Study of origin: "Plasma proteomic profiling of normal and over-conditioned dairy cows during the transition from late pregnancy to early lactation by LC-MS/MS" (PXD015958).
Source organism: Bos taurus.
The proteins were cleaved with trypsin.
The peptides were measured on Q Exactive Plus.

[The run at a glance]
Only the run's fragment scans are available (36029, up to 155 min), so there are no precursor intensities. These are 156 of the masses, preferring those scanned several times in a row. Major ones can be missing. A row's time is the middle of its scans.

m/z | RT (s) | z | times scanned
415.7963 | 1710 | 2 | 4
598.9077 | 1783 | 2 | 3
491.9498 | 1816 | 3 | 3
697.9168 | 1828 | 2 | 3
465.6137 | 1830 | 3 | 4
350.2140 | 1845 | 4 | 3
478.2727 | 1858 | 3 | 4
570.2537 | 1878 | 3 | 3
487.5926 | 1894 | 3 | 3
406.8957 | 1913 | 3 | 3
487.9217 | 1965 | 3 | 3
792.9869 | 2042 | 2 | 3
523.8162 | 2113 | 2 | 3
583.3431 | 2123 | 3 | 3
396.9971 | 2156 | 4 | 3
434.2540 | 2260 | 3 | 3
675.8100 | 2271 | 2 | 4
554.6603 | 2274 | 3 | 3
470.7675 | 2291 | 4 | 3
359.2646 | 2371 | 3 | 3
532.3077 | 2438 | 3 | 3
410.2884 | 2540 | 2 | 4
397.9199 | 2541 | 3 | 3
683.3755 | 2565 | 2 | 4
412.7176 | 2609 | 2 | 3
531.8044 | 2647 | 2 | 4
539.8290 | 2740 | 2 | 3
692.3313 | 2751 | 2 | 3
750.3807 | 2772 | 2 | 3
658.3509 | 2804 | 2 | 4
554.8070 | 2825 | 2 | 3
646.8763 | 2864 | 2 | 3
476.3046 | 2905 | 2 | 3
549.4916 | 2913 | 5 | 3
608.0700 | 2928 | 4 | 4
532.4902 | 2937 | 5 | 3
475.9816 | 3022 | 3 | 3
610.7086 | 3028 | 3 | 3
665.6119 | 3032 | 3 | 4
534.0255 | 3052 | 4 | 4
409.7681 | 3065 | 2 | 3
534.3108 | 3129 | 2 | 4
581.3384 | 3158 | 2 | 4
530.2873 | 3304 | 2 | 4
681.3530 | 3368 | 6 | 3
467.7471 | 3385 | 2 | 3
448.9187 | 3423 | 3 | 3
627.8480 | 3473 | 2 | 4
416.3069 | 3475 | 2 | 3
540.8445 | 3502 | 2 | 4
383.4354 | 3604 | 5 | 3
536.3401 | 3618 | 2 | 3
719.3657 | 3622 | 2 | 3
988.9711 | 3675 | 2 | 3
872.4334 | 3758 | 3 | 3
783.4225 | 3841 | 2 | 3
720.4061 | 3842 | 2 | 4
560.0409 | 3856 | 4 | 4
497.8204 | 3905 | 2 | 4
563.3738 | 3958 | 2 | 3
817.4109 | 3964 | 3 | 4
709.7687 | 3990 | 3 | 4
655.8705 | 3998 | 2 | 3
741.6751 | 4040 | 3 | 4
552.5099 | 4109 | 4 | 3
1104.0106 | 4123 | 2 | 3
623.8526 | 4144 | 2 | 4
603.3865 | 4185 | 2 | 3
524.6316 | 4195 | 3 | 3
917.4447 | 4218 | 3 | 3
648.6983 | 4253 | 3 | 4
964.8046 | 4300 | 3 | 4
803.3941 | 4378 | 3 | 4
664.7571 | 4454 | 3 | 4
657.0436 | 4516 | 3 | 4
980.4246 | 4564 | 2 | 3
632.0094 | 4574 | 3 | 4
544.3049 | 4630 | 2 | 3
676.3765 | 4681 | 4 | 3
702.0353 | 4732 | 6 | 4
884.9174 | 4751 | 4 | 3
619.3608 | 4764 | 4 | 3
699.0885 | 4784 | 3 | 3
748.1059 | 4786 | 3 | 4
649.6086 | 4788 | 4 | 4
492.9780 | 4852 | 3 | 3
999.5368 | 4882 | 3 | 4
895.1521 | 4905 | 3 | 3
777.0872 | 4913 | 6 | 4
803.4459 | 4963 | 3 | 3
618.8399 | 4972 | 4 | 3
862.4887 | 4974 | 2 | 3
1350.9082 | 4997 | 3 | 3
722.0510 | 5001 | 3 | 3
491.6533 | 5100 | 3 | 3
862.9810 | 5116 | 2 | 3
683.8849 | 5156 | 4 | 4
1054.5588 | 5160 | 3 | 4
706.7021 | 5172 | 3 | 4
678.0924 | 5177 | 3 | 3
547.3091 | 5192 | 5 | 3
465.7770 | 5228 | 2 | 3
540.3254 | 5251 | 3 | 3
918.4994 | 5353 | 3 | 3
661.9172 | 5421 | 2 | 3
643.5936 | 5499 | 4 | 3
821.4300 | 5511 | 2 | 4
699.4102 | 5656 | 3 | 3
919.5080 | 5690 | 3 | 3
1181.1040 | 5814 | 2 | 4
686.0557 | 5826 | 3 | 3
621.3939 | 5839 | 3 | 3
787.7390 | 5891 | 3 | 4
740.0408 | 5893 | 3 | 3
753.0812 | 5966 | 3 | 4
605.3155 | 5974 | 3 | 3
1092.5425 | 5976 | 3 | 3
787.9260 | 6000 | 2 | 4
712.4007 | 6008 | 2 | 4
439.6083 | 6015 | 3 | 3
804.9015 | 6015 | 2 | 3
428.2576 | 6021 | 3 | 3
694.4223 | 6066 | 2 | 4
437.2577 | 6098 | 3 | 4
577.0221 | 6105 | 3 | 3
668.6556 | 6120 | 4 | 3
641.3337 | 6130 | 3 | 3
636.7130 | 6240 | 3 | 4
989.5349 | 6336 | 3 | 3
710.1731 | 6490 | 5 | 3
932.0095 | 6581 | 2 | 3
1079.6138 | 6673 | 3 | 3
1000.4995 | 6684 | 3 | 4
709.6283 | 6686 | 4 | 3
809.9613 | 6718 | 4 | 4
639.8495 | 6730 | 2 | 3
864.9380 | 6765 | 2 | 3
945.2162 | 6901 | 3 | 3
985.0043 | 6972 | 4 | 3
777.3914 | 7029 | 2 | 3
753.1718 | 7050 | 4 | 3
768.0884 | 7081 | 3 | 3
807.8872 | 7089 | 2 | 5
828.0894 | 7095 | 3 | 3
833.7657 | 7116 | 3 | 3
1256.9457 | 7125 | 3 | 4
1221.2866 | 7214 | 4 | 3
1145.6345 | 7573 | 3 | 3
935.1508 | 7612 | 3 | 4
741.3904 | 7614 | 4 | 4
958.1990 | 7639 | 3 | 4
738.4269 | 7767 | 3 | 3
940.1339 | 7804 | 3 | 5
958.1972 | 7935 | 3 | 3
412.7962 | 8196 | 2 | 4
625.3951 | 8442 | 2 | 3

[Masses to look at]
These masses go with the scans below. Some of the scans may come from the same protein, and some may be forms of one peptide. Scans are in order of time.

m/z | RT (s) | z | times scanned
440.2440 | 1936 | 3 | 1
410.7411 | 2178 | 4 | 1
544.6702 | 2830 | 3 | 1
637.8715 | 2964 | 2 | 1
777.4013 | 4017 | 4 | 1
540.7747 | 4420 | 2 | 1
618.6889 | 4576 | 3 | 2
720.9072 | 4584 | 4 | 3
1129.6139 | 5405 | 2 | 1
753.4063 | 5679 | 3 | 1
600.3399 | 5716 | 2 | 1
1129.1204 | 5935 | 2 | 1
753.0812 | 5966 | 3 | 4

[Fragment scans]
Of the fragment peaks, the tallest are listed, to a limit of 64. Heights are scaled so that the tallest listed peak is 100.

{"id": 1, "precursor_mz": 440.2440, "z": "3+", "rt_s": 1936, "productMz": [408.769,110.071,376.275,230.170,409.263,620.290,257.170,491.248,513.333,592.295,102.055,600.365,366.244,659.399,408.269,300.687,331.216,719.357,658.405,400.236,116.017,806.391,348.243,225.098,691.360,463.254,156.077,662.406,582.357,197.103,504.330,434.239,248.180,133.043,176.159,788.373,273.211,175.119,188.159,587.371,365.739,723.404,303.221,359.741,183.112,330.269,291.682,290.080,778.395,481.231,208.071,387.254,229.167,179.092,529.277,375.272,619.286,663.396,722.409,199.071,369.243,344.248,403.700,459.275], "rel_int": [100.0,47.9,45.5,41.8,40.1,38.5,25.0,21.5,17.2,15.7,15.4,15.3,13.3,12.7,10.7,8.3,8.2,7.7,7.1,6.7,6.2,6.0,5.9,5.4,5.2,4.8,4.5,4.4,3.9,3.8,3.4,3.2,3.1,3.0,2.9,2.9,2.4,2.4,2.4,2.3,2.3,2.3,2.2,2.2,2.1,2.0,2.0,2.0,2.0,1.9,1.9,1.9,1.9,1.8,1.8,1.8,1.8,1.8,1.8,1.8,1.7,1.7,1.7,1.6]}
Peak assignments: 376.275 [y1], 513.333 [y2], 257.170 [y2++], 600.365 [y3], 300.687 [y3++], 331.216 [b1], 491.248 [b2], 620.290 [b3], 719.357 [b4], 806.391 [b5], 582.357 [y3-H2O], 291.682 [y3-H2O++], 788.373 [b5-H2O], 303.221 [a1], 463.254 [a2], 592.295 [a3], 691.360 [a4], 778.395 [a5], 434.239 [p-H2O+++], 197.103 [internal-SH-CO], 225.098 [internal-SH], 290.080 [internal-C(cam)E], 102.055 [imm E], 110.071 [imm H], 133.043 [imm C(cam)], 230.170 [intact tag]
Sequences that fit: {"(tmt)-TC(cam)EVSHK(tmt)": "near certain, 99%"}
From: IGK protein (IGK, Q05B55)

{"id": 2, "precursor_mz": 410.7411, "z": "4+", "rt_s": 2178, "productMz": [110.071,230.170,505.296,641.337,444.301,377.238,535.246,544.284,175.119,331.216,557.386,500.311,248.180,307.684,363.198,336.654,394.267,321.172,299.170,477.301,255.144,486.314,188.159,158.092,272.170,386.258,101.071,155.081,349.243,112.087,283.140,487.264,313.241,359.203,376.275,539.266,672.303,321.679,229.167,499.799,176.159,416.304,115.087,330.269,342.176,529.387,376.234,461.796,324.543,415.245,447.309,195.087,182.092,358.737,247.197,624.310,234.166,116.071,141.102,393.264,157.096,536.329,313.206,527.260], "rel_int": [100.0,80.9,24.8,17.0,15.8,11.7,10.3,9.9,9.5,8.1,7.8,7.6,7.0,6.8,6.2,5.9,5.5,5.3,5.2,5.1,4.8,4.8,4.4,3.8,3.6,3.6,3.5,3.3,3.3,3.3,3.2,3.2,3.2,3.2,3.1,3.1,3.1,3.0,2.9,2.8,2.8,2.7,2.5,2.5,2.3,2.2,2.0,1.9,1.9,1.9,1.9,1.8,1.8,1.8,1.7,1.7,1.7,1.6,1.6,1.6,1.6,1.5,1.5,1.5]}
Peak assignments: 175.119 [y1], 272.170 [y2], 359.203 [y3], 487.264 [y4], 544.284 [y5], 641.337 [y6], 321.172 [y6++], 499.799 [y7++], 377.238 [b1], 505.296 [b2], 321.679 [b3++], 500.311 [b4++], 158.092 [y1-NH3], 255.144 [y2-NH3], 342.176 [y3-NH3], 527.260 [y5-NH3], 624.310 [y6-NH3], 349.243 [a1], 477.301 [a2], 155.081 [internal-PG], 283.140 [internal-PGQ], 101.071 [imm Q], 110.071 [imm H], 112.087 [imm R-NH3], 230.170 [intact tag]
Sequences that fit: {"(tmt)-FQHK(tmt)PGQSPR": "near certain, 99%"}
From: IGK protein (IGK, Q05B55)

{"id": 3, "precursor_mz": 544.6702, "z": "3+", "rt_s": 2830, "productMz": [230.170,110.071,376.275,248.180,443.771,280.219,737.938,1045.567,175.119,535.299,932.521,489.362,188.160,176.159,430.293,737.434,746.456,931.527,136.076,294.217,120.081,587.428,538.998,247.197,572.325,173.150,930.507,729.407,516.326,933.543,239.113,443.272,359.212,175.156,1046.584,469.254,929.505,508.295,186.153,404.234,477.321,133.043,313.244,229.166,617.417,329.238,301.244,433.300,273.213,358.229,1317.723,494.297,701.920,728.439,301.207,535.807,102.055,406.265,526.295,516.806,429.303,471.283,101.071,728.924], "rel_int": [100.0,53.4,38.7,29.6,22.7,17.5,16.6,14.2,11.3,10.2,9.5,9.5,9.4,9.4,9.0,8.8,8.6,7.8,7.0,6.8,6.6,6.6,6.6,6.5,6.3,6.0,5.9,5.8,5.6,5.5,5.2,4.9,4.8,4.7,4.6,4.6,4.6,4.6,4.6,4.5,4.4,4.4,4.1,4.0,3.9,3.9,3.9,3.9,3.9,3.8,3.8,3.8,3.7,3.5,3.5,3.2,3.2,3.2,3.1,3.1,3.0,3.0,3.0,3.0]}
Peak assignments: 376.275 [y1], 489.362 [y2], 617.417 [y3], 746.456 [y4], 1045.567 [y7], 587.428 [b1], 294.217 [b1++], 443.771 [b4++], 508.295 [b5++], 572.325 [b6++], 728.439 [y4-H2O], 930.507 [y6-H2O], 538.998 [p-NH3+++], 101.071 [imm Q], 102.055 [imm E], 230.170 [intact tag]
Sequences that fit: {"(tmt)-K(tmt)PSDEQLK(tmt)": "near certain, 98%"}
From: IGK protein (IGK, Q05B55)

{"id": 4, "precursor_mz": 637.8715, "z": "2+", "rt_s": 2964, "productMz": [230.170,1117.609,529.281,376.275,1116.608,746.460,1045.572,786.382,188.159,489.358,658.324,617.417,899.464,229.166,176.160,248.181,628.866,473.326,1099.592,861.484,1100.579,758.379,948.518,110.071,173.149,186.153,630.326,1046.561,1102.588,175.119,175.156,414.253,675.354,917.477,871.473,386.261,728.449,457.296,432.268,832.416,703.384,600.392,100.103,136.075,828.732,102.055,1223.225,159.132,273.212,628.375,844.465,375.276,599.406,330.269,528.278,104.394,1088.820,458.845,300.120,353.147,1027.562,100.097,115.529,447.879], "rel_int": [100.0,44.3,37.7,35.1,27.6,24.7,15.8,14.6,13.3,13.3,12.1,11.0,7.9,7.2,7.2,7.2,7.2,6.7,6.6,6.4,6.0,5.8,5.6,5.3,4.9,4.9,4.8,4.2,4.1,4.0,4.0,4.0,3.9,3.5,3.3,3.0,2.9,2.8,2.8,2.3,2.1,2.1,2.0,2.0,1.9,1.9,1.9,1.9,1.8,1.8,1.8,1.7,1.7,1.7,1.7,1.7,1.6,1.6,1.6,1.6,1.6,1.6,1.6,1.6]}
Relative to scan 3, this peptide measures about 357.26 Da lighter. The peaks in common include scan 3's y1, y2, y3 and y4.
Peak assignments: 376.275 [y1], 489.358 [y2], 617.417 [y3], 746.460 [y4], 861.484 [y5], 948.518 [y6], 414.253 [b2], 529.281 [b3], 658.324 [b4], 786.382 [b5], 899.464 [b6], 599.406 [y3-H2O], 600.392 [y3-NH3], 728.449 [y4-H2O], 844.465 [y5-NH3], 386.261 [a2], 630.326 [a4], 871.473 [a6], 628.866 [p-H2O++], 102.055 [imm E], 230.170 [intact tag]
Sequences that fit: {"(tmt)-PSDEQLK(tmt)": "near certain, 99%"}
From: IGK protein (IGK, Q05B55)

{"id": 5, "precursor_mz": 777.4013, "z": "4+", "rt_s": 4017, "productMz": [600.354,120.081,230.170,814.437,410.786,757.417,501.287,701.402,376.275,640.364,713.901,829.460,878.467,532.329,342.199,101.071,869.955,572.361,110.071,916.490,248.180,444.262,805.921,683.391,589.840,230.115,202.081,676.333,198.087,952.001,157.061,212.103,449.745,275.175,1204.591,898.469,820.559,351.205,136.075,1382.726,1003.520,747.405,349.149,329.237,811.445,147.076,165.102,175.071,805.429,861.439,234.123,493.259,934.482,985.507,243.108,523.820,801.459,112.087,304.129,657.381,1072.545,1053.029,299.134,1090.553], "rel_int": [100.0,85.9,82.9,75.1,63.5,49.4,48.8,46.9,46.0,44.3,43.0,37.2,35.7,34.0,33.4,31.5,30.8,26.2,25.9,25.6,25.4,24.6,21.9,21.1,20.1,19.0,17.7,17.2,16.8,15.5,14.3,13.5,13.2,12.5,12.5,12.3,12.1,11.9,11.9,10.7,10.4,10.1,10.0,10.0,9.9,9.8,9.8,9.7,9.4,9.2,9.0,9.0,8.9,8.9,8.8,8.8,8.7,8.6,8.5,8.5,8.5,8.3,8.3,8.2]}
Peak assignments: 376.275 [y1], 820.559 [y3], 410.786 [y3++], 532.329 [y5++], 589.840 [y6++], 640.364 [y7++], 713.901 [y8++], 757.417 [y9++], 814.437 [y10++], 878.467 [y11++], 952.001 [y12++], 329.237 [b1], 444.262 [b2], 501.287 [b3], 600.354 [b4], 701.402 [b5], 829.460 [b6], 916.490 [b7], 1003.520 [b8], 1090.553 [b9], 1204.591 [b10], 523.820 [y5-NH3++], 805.429 [y10-H2O++], 805.921 [y10-NH3++], 869.955 [y11-NH3++], 683.391 [b5-H2O], 811.445 [b6-H2O], 985.507 [b8-H2O], 1072.545 [b9-H2O], 572.361 [a4], 147.076 [internal-SS-CO], 157.061 [internal-SS-H2O], 175.071 [internal-SS], 202.081 [internal-SN], 212.103 [internal-TQ-H2O], 230.115 [internal-TQ], 243.108 [internal-QN], 349.149 [internal-SNF], 101.071 [imm Q], 120.081 [imm F], 230.170 [intact tag]
Sequences that fit: {"(tmt)-VDGVTQSSSNFQNSFTDQDSK(tmt)K(tmt)": "near certain, 99%"}
From: IGK protein (IGK, Q05B55)

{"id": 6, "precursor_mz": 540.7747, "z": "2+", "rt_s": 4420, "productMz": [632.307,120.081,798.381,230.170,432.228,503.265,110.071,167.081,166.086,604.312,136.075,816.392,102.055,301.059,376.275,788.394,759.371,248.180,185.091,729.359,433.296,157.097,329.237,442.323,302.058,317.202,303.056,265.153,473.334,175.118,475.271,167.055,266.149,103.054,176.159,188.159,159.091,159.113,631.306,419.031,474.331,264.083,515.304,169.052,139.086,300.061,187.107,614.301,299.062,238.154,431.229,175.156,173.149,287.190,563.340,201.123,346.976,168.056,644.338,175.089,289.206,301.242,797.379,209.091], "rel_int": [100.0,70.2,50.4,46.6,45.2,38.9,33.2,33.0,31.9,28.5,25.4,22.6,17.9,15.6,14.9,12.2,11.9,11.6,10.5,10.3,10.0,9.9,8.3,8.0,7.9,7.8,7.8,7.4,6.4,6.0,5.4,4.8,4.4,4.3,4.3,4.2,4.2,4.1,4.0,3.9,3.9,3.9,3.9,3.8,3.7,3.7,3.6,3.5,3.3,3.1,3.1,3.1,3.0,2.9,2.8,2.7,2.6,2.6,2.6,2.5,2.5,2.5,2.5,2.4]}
Peak assignments: 166.086 [y1], 265.153 [y2], 317.202 [b1], 432.228 [b2], 503.265 [b3], 632.307 [b4], 729.359 [b5], 816.392 [b6], 431.229 [y4-H2O], 631.306 [y6-H2O], 614.301 [b4-H2O], 798.381 [b6-H2O], 289.206 [a1], 475.271 [a3], 604.312 [a4], 788.394 [a6], 157.097 [internal-PS-CO], 159.113 [internal-SV-CO], 167.081 [internal-PS-H2O], 185.091 [internal-PS], 187.107 [internal-SV], 102.055 [imm E], 120.081 [imm F], 230.170 [intact tag]
Sequences that fit: {"(tmt)-SDAEPSVF": "near certain, 99%"}
From: IGK protein (IGK, Q05B55)

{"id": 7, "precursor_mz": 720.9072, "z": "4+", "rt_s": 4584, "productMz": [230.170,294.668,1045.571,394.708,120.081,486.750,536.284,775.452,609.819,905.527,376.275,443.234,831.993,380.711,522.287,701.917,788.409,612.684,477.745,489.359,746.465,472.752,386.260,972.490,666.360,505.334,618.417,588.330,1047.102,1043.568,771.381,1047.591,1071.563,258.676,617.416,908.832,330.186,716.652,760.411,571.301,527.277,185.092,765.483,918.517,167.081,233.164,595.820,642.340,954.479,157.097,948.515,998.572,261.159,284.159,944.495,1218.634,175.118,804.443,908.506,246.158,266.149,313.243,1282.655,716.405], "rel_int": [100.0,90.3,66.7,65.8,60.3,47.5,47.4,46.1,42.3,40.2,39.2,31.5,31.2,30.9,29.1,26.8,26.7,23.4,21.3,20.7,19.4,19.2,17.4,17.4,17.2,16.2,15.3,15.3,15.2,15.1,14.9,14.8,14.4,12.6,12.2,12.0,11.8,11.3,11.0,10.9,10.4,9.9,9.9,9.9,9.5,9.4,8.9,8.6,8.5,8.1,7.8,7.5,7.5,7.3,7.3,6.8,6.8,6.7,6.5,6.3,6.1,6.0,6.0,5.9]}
Compared with scan 3, the neutral mass is about 1248.61 Da heavier. Recurring here: scan 3's y1, y2, y3, y4 and y7. Shifted by that mass, divided by the ion's charge: that scan's b1++ to 918.517 (b12++ here).
Peak assignments: 376.275 [y1], 489.359 [y2], 617.416 [y3], 746.465 [y4], 948.515 [y6], 1045.571 [y7], 701.917 [y8++], 775.452 [y9++], 831.993 [y10++], 905.527 [y11++], 998.572 [y13++], 1047.102 [y14++], 588.330 [b3], 294.668 [b3++], 330.186 [b4++], 788.409 [b5], 394.708 [b5++], 443.234 [b6++], 972.490 [b7], 486.750 [b7++], 1071.563 [b8], 536.284 [b8++], 1218.634 [b9], 609.819 [b9++], 666.360 [b10++], 918.517 [b12++], 612.684 [b12+++], 571.301 [b3-NH3], 642.340 [b4-NH3], 771.381 [b5-NH3], 954.479 [b7-H2O], 477.745 [b7-H2O++], 527.277 [b8-H2O++], 760.411 [a5], 944.495 [a7], 1043.568 [a8], 716.405 [p-H2O++++], 716.652 [p-NH3++++], 157.097 [internal-PS-CO], 167.081 [internal-PS-H2O], 185.092 [internal-PS], 233.164 [internal-FL-CO], 261.159 [internal-FL], 266.149 [internal-PSV-H2O], 284.159 [internal-PSV], 505.334 [internal-FK(tmt)], 618.417 [internal-LFK(tmt)], 765.483 [internal-FLFK(tmt)], 120.081 [imm F], 230.170 [intact tag]
Sequences that fit: {"(tmt)-RSDAEPSVFLFK(tmt)PSDEQLK(tmt)": "near certain, 99%"}
From: IGK protein (IGK, Q05B55)

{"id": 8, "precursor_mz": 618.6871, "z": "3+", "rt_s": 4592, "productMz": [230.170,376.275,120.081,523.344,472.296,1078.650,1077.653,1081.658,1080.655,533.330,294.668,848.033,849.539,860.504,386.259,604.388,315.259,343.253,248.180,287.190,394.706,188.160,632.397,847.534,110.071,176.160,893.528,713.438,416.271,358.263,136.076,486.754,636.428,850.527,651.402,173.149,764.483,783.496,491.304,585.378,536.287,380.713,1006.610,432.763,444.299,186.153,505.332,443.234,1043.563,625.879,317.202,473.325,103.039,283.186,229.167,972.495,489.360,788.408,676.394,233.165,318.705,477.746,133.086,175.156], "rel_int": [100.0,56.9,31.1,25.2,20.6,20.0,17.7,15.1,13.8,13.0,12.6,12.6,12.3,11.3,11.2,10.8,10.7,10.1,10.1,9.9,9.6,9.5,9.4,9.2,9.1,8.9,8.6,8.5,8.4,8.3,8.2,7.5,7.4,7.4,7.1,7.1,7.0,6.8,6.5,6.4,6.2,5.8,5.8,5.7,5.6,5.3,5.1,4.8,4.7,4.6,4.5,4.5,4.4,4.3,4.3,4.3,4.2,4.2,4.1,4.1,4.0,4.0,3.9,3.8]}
Compared with scan 7, this peptide measures about 1026.56 Da lighter. Recurring here: scan 7's b3++, b5, b5++, b6++, b7, b7++, b8++ and y1.
Peak assignments: 376.275 [y1], 523.344 [y2], 636.428 [y3], 783.496 [y4], 294.668 [b3++], 788.408 [b5], 394.706 [b5++], 443.234 [b6++], 972.495 [b7], 486.754 [b7++], 536.287 [b8++], 358.263 [y1-H2O], 505.332 [y2-H2O], 477.746 [b7-H2O++], 120.081 [imm F], 230.170 [intact tag]
Sequences that fit: {"(tmt)-RSDAEPSVFLFK(tmt)": "near certain, 99%"}
From: IGK protein (IGK, Q05B55)

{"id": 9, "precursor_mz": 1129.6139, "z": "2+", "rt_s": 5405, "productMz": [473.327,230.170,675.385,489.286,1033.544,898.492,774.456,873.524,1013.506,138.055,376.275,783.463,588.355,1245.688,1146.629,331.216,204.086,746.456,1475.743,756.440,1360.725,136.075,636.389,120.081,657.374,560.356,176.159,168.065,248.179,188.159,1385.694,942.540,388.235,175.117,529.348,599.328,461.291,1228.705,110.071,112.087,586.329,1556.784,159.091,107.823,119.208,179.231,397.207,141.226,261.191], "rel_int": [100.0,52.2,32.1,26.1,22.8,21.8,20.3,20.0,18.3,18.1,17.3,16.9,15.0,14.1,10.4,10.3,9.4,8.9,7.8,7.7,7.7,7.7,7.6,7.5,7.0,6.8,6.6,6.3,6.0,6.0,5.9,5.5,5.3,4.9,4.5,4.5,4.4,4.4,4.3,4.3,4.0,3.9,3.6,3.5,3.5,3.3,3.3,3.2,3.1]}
Peak assignments: 376.275 [y1], 473.327 [y2], 636.389 [y3], 783.463 [y4], 898.492 [y5], 1013.506 [y6], 1385.694 [y9], 331.216 [b1], 388.235 [b2], 489.286 [b3], 588.355 [b4], 675.385 [b5], 774.456 [b6], 873.524 [b7], 1033.544 [b8], 1146.629 [b9], 1245.688 [b10], 1360.725 [b11], 1475.743 [b12], 657.374 [b5-H2O], 756.440 [b6-H2O], 461.291 [a3], 560.356 [a4], 746.456 [a6], 120.081 [imm F], 136.075 [imm Y], 230.170 [intact tag]
Sequences that fit: {"(tmt)-TGTVSVVC(cam)LVN(deam)DFYPK(tmt)": "near certain, 99%"}
From: IGK protein (IGK, Q05B55)

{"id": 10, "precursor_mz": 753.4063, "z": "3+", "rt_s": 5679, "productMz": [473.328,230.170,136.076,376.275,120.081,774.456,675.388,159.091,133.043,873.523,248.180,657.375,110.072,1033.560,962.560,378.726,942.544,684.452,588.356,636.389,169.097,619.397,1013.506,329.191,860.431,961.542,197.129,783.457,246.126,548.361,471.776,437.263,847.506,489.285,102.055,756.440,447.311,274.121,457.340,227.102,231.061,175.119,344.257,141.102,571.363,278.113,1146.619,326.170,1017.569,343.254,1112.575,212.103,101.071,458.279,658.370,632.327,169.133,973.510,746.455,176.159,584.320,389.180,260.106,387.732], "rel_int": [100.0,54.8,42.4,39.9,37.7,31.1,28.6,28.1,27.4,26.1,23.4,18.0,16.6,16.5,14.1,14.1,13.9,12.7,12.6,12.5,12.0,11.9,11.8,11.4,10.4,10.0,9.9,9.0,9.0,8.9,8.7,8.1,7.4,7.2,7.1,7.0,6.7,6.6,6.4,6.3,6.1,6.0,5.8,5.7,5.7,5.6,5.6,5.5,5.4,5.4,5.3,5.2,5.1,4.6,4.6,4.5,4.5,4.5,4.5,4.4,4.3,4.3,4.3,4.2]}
Same neutral mass as scan 9, in a different charge state, but 5 min later. The peaks in common include that scan's b7, b8, b9, y1, y2, y3, y4 and y6.
Peak assignments: 376.275 [y1], 473.328 [y2], 636.389 [y3], 783.457 [y4], 1013.506 [y6], 1112.575 [y7], 489.285 [b3], 588.356 [b4], 675.388 [b5], 774.456 [b6], 873.523 [b7], 1033.560 [b8], 1146.619 [b9], 657.375 [b5-H2O], 756.440 [b6-H2O], 746.455 [a6], 231.061 [internal-N(deam)D], 246.126 [internal-C(cam)L-CO], 260.106 [internal-VC(cam)], 274.121 [internal-C(cam)L], 120.081 [imm F], 133.043 [imm C(cam)], 136.076 [imm Y], 230.170 [intact tag]
Sequences that fit: {"(tmt)-TGTVSVVC(cam)LVN(deam)DFYPK(tmt)": "very likely, 95%"}
From: IGK protein (IGK, Q05B55)

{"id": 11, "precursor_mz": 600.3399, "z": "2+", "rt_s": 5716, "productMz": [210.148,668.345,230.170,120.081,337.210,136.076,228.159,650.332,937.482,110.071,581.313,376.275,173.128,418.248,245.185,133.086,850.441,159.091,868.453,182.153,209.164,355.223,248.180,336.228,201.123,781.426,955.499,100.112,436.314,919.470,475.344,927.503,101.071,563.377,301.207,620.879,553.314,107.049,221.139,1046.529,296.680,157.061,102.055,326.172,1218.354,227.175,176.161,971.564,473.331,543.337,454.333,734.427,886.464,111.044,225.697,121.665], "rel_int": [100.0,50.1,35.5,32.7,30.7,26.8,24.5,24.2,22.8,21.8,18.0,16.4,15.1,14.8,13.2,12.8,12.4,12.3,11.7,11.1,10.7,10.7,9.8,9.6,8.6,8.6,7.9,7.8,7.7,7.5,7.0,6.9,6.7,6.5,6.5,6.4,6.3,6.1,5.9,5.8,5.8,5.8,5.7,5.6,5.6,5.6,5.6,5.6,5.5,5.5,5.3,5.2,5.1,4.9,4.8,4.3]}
Peak assignments: 245.185 [y2], 418.248 [b2], 581.313 [b3], 668.345 [b4], 781.426 [b5], 868.453 [b6], 955.499 [b7], 227.175 [y2-H2O], 650.332 [b4-H2O], 850.441 [b6-H2O], 937.482 [b7-H2O], 553.314 [a3], 136.076 [imm Y], 230.170 [intact tag]
Sequences that fit: {"(tmt)-STYSLSSIL": "near certain, 99%"}
From: IGK protein (IGK, Q05B55)

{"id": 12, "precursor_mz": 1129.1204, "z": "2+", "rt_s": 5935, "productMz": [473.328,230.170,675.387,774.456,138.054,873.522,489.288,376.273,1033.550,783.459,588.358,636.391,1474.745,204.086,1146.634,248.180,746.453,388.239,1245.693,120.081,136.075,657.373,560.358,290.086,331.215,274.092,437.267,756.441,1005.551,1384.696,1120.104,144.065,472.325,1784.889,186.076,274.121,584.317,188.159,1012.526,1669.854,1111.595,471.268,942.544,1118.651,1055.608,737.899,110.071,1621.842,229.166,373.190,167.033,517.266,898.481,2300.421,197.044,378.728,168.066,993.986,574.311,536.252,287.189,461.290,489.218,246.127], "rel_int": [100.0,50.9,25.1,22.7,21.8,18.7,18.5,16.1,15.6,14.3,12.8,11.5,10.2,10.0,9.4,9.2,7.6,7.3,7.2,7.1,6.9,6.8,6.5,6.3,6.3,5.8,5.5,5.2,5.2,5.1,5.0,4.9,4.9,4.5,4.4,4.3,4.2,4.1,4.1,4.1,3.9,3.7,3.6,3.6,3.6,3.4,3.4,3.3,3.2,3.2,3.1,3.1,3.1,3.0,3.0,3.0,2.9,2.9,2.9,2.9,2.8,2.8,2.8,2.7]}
Compared with scan 10, this peptide measures about 0.97 Da lighter. Recurring here: that scan's b6, b7, b8, b9, y1, y2, y3 and y4. Moved by the same mass: that scan's y6 to 1012.526, y7 to 1111.595.
Peak assignments: 376.273 [y1], 473.328 [y2], 636.391 [y3], 783.459 [y4], 898.481 [y5], 1012.526 [y6], 1111.595 [y7], 1384.696 [y9], 1669.854 [y12], 331.215 [b1], 388.239 [b2], 489.288 [b3], 588.358 [b4], 675.387 [b5], 774.456 [b6], 873.522 [b7], 1033.550 [b8], 1146.634 [b9], 1245.693 [b10], 1621.842 [b13], 1784.889 [b14], 471.268 [b3-H2O], 657.373 [b5-H2O], 756.441 [b6-H2O], 461.290 [a3], 560.358 [a4], 1005.551 [a8], 1120.104 [p-H2O++], 246.127 [internal-C(cam)L-CO], 274.121 [internal-C(cam)L], 373.190 [internal-VC(cam)L], 120.081 [imm F], 136.075 [imm Y], 230.170 [intact tag]
Sequences that fit: {"(tmt)-TGTVSVVC(cam)LVNDFYPK(tmt)": "near certain, 99%"}
From: IGK protein (IGK, Q05B55)

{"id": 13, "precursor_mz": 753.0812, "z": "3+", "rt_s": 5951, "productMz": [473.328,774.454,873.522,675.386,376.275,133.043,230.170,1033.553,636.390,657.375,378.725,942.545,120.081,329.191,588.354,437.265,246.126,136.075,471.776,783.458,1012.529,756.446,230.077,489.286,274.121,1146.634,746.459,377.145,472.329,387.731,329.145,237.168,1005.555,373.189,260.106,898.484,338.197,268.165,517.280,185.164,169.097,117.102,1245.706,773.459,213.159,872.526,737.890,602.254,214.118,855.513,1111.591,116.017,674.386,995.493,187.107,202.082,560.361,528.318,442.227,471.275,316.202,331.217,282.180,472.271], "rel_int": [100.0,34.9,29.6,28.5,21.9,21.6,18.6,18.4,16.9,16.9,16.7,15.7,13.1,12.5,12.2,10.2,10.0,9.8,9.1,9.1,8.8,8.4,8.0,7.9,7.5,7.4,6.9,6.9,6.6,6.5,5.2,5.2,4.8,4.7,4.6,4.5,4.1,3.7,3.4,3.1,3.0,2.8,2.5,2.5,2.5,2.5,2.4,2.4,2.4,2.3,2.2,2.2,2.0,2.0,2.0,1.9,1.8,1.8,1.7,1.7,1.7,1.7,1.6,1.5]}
Same neutral mass as scan 12, at another charge and at about the same time. The peaks in common include that scan's b10, y1, y2, y3, y4, y5, y6 and y7.
Peak assignments: 376.275 [y1], 473.328 [y2], 237.168 [y2++], 636.390 [y3], 783.458 [y4], 898.484 [y5], 1012.529 [y6], 1111.591 [y7], 331.217 [b1], 489.286 [b3], 588.354 [b4], 675.386 [b5], 774.454 [b6], 873.522 [b7], 1033.553 [b8], 1146.634 [b9], 1245.706 [b10], 995.493 [y6-NH3], 471.275 [b3-H2O], 657.375 [b5-H2O], 756.446 [b6-H2O], 855.513 [b7-H2O], 560.361 [a4], 746.459 [a6], 1005.555 [a8], 169.097 [internal-VS-H2O], 185.164 [internal-LV-CO], 187.107 [internal-VS], 202.082 [internal-ND-CO], 213.159 [internal-LV], 214.118 [internal-VN], 230.077 [internal-ND], 246.126 [internal-C(cam)L-CO], 260.106 [internal-VC(cam)], 274.121 [internal-C(cam)L], 329.145 [internal-VND], 373.189 [internal-VC(cam)L], 377.145 [internal-NDF], 442.227 [internal-LVND], 120.081 [imm F], 133.043 [imm C(cam)], 136.075 [imm Y], 230.170 [intact tag]
Sequences that fit: {"(tmt)-TGTVSVVC(cam)LVNDFYPK(tmt)": "near certain, 99%"}
From: IGK protein (IGK, Q05B55)

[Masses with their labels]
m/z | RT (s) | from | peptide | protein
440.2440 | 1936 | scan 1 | (tmt)-TC(cam)EVSHK(tmt) | IGK
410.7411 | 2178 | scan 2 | (tmt)-FQHK(tmt)PGQSPR | IGK
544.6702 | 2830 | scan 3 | (tmt)-K(tmt)PSDEQLK(tmt) | IGK
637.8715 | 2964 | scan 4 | (tmt)-PSDEQLK(tmt) | IGK
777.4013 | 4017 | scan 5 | (tmt)-VDGVTQSSSNFQNSFTDQDSK(tmt)K(tmt) | IGK
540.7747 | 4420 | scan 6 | (tmt)-SDAEPSVF | IGK
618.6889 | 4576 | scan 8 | (tmt)-RSDAEPSVFLFK(tmt) | IGK
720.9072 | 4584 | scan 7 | (tmt)-RSDAEPSVFLFK(tmt)PSDEQLK(tmt) | IGK
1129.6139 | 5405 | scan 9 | (tmt)-TGTVSVVC(cam)LVN(deam)DFYPK(tmt) | IGK
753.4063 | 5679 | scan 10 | (tmt)-TGTVSVVC(cam)LVN(deam)DFYPK(tmt) | IGK
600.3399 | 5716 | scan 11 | (tmt)-STYSLSSIL | IGK
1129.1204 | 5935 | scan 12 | (tmt)-TGTVSVVC(cam)LVNDFYPK(tmt) | IGK
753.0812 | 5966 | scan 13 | (tmt)-TGTVSVVC(cam)LVNDFYPK(tmt) | IGK

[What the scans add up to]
- Scans 1, 2, 3, 4, 5, 6, 7, 8, 9, 10, 11, 12 and 13: 10 peptides of IGK protein (IGK, Q05B55). These scans cover residues 61-70, 133-167, 175-205 and 219-225 of its 240 residues.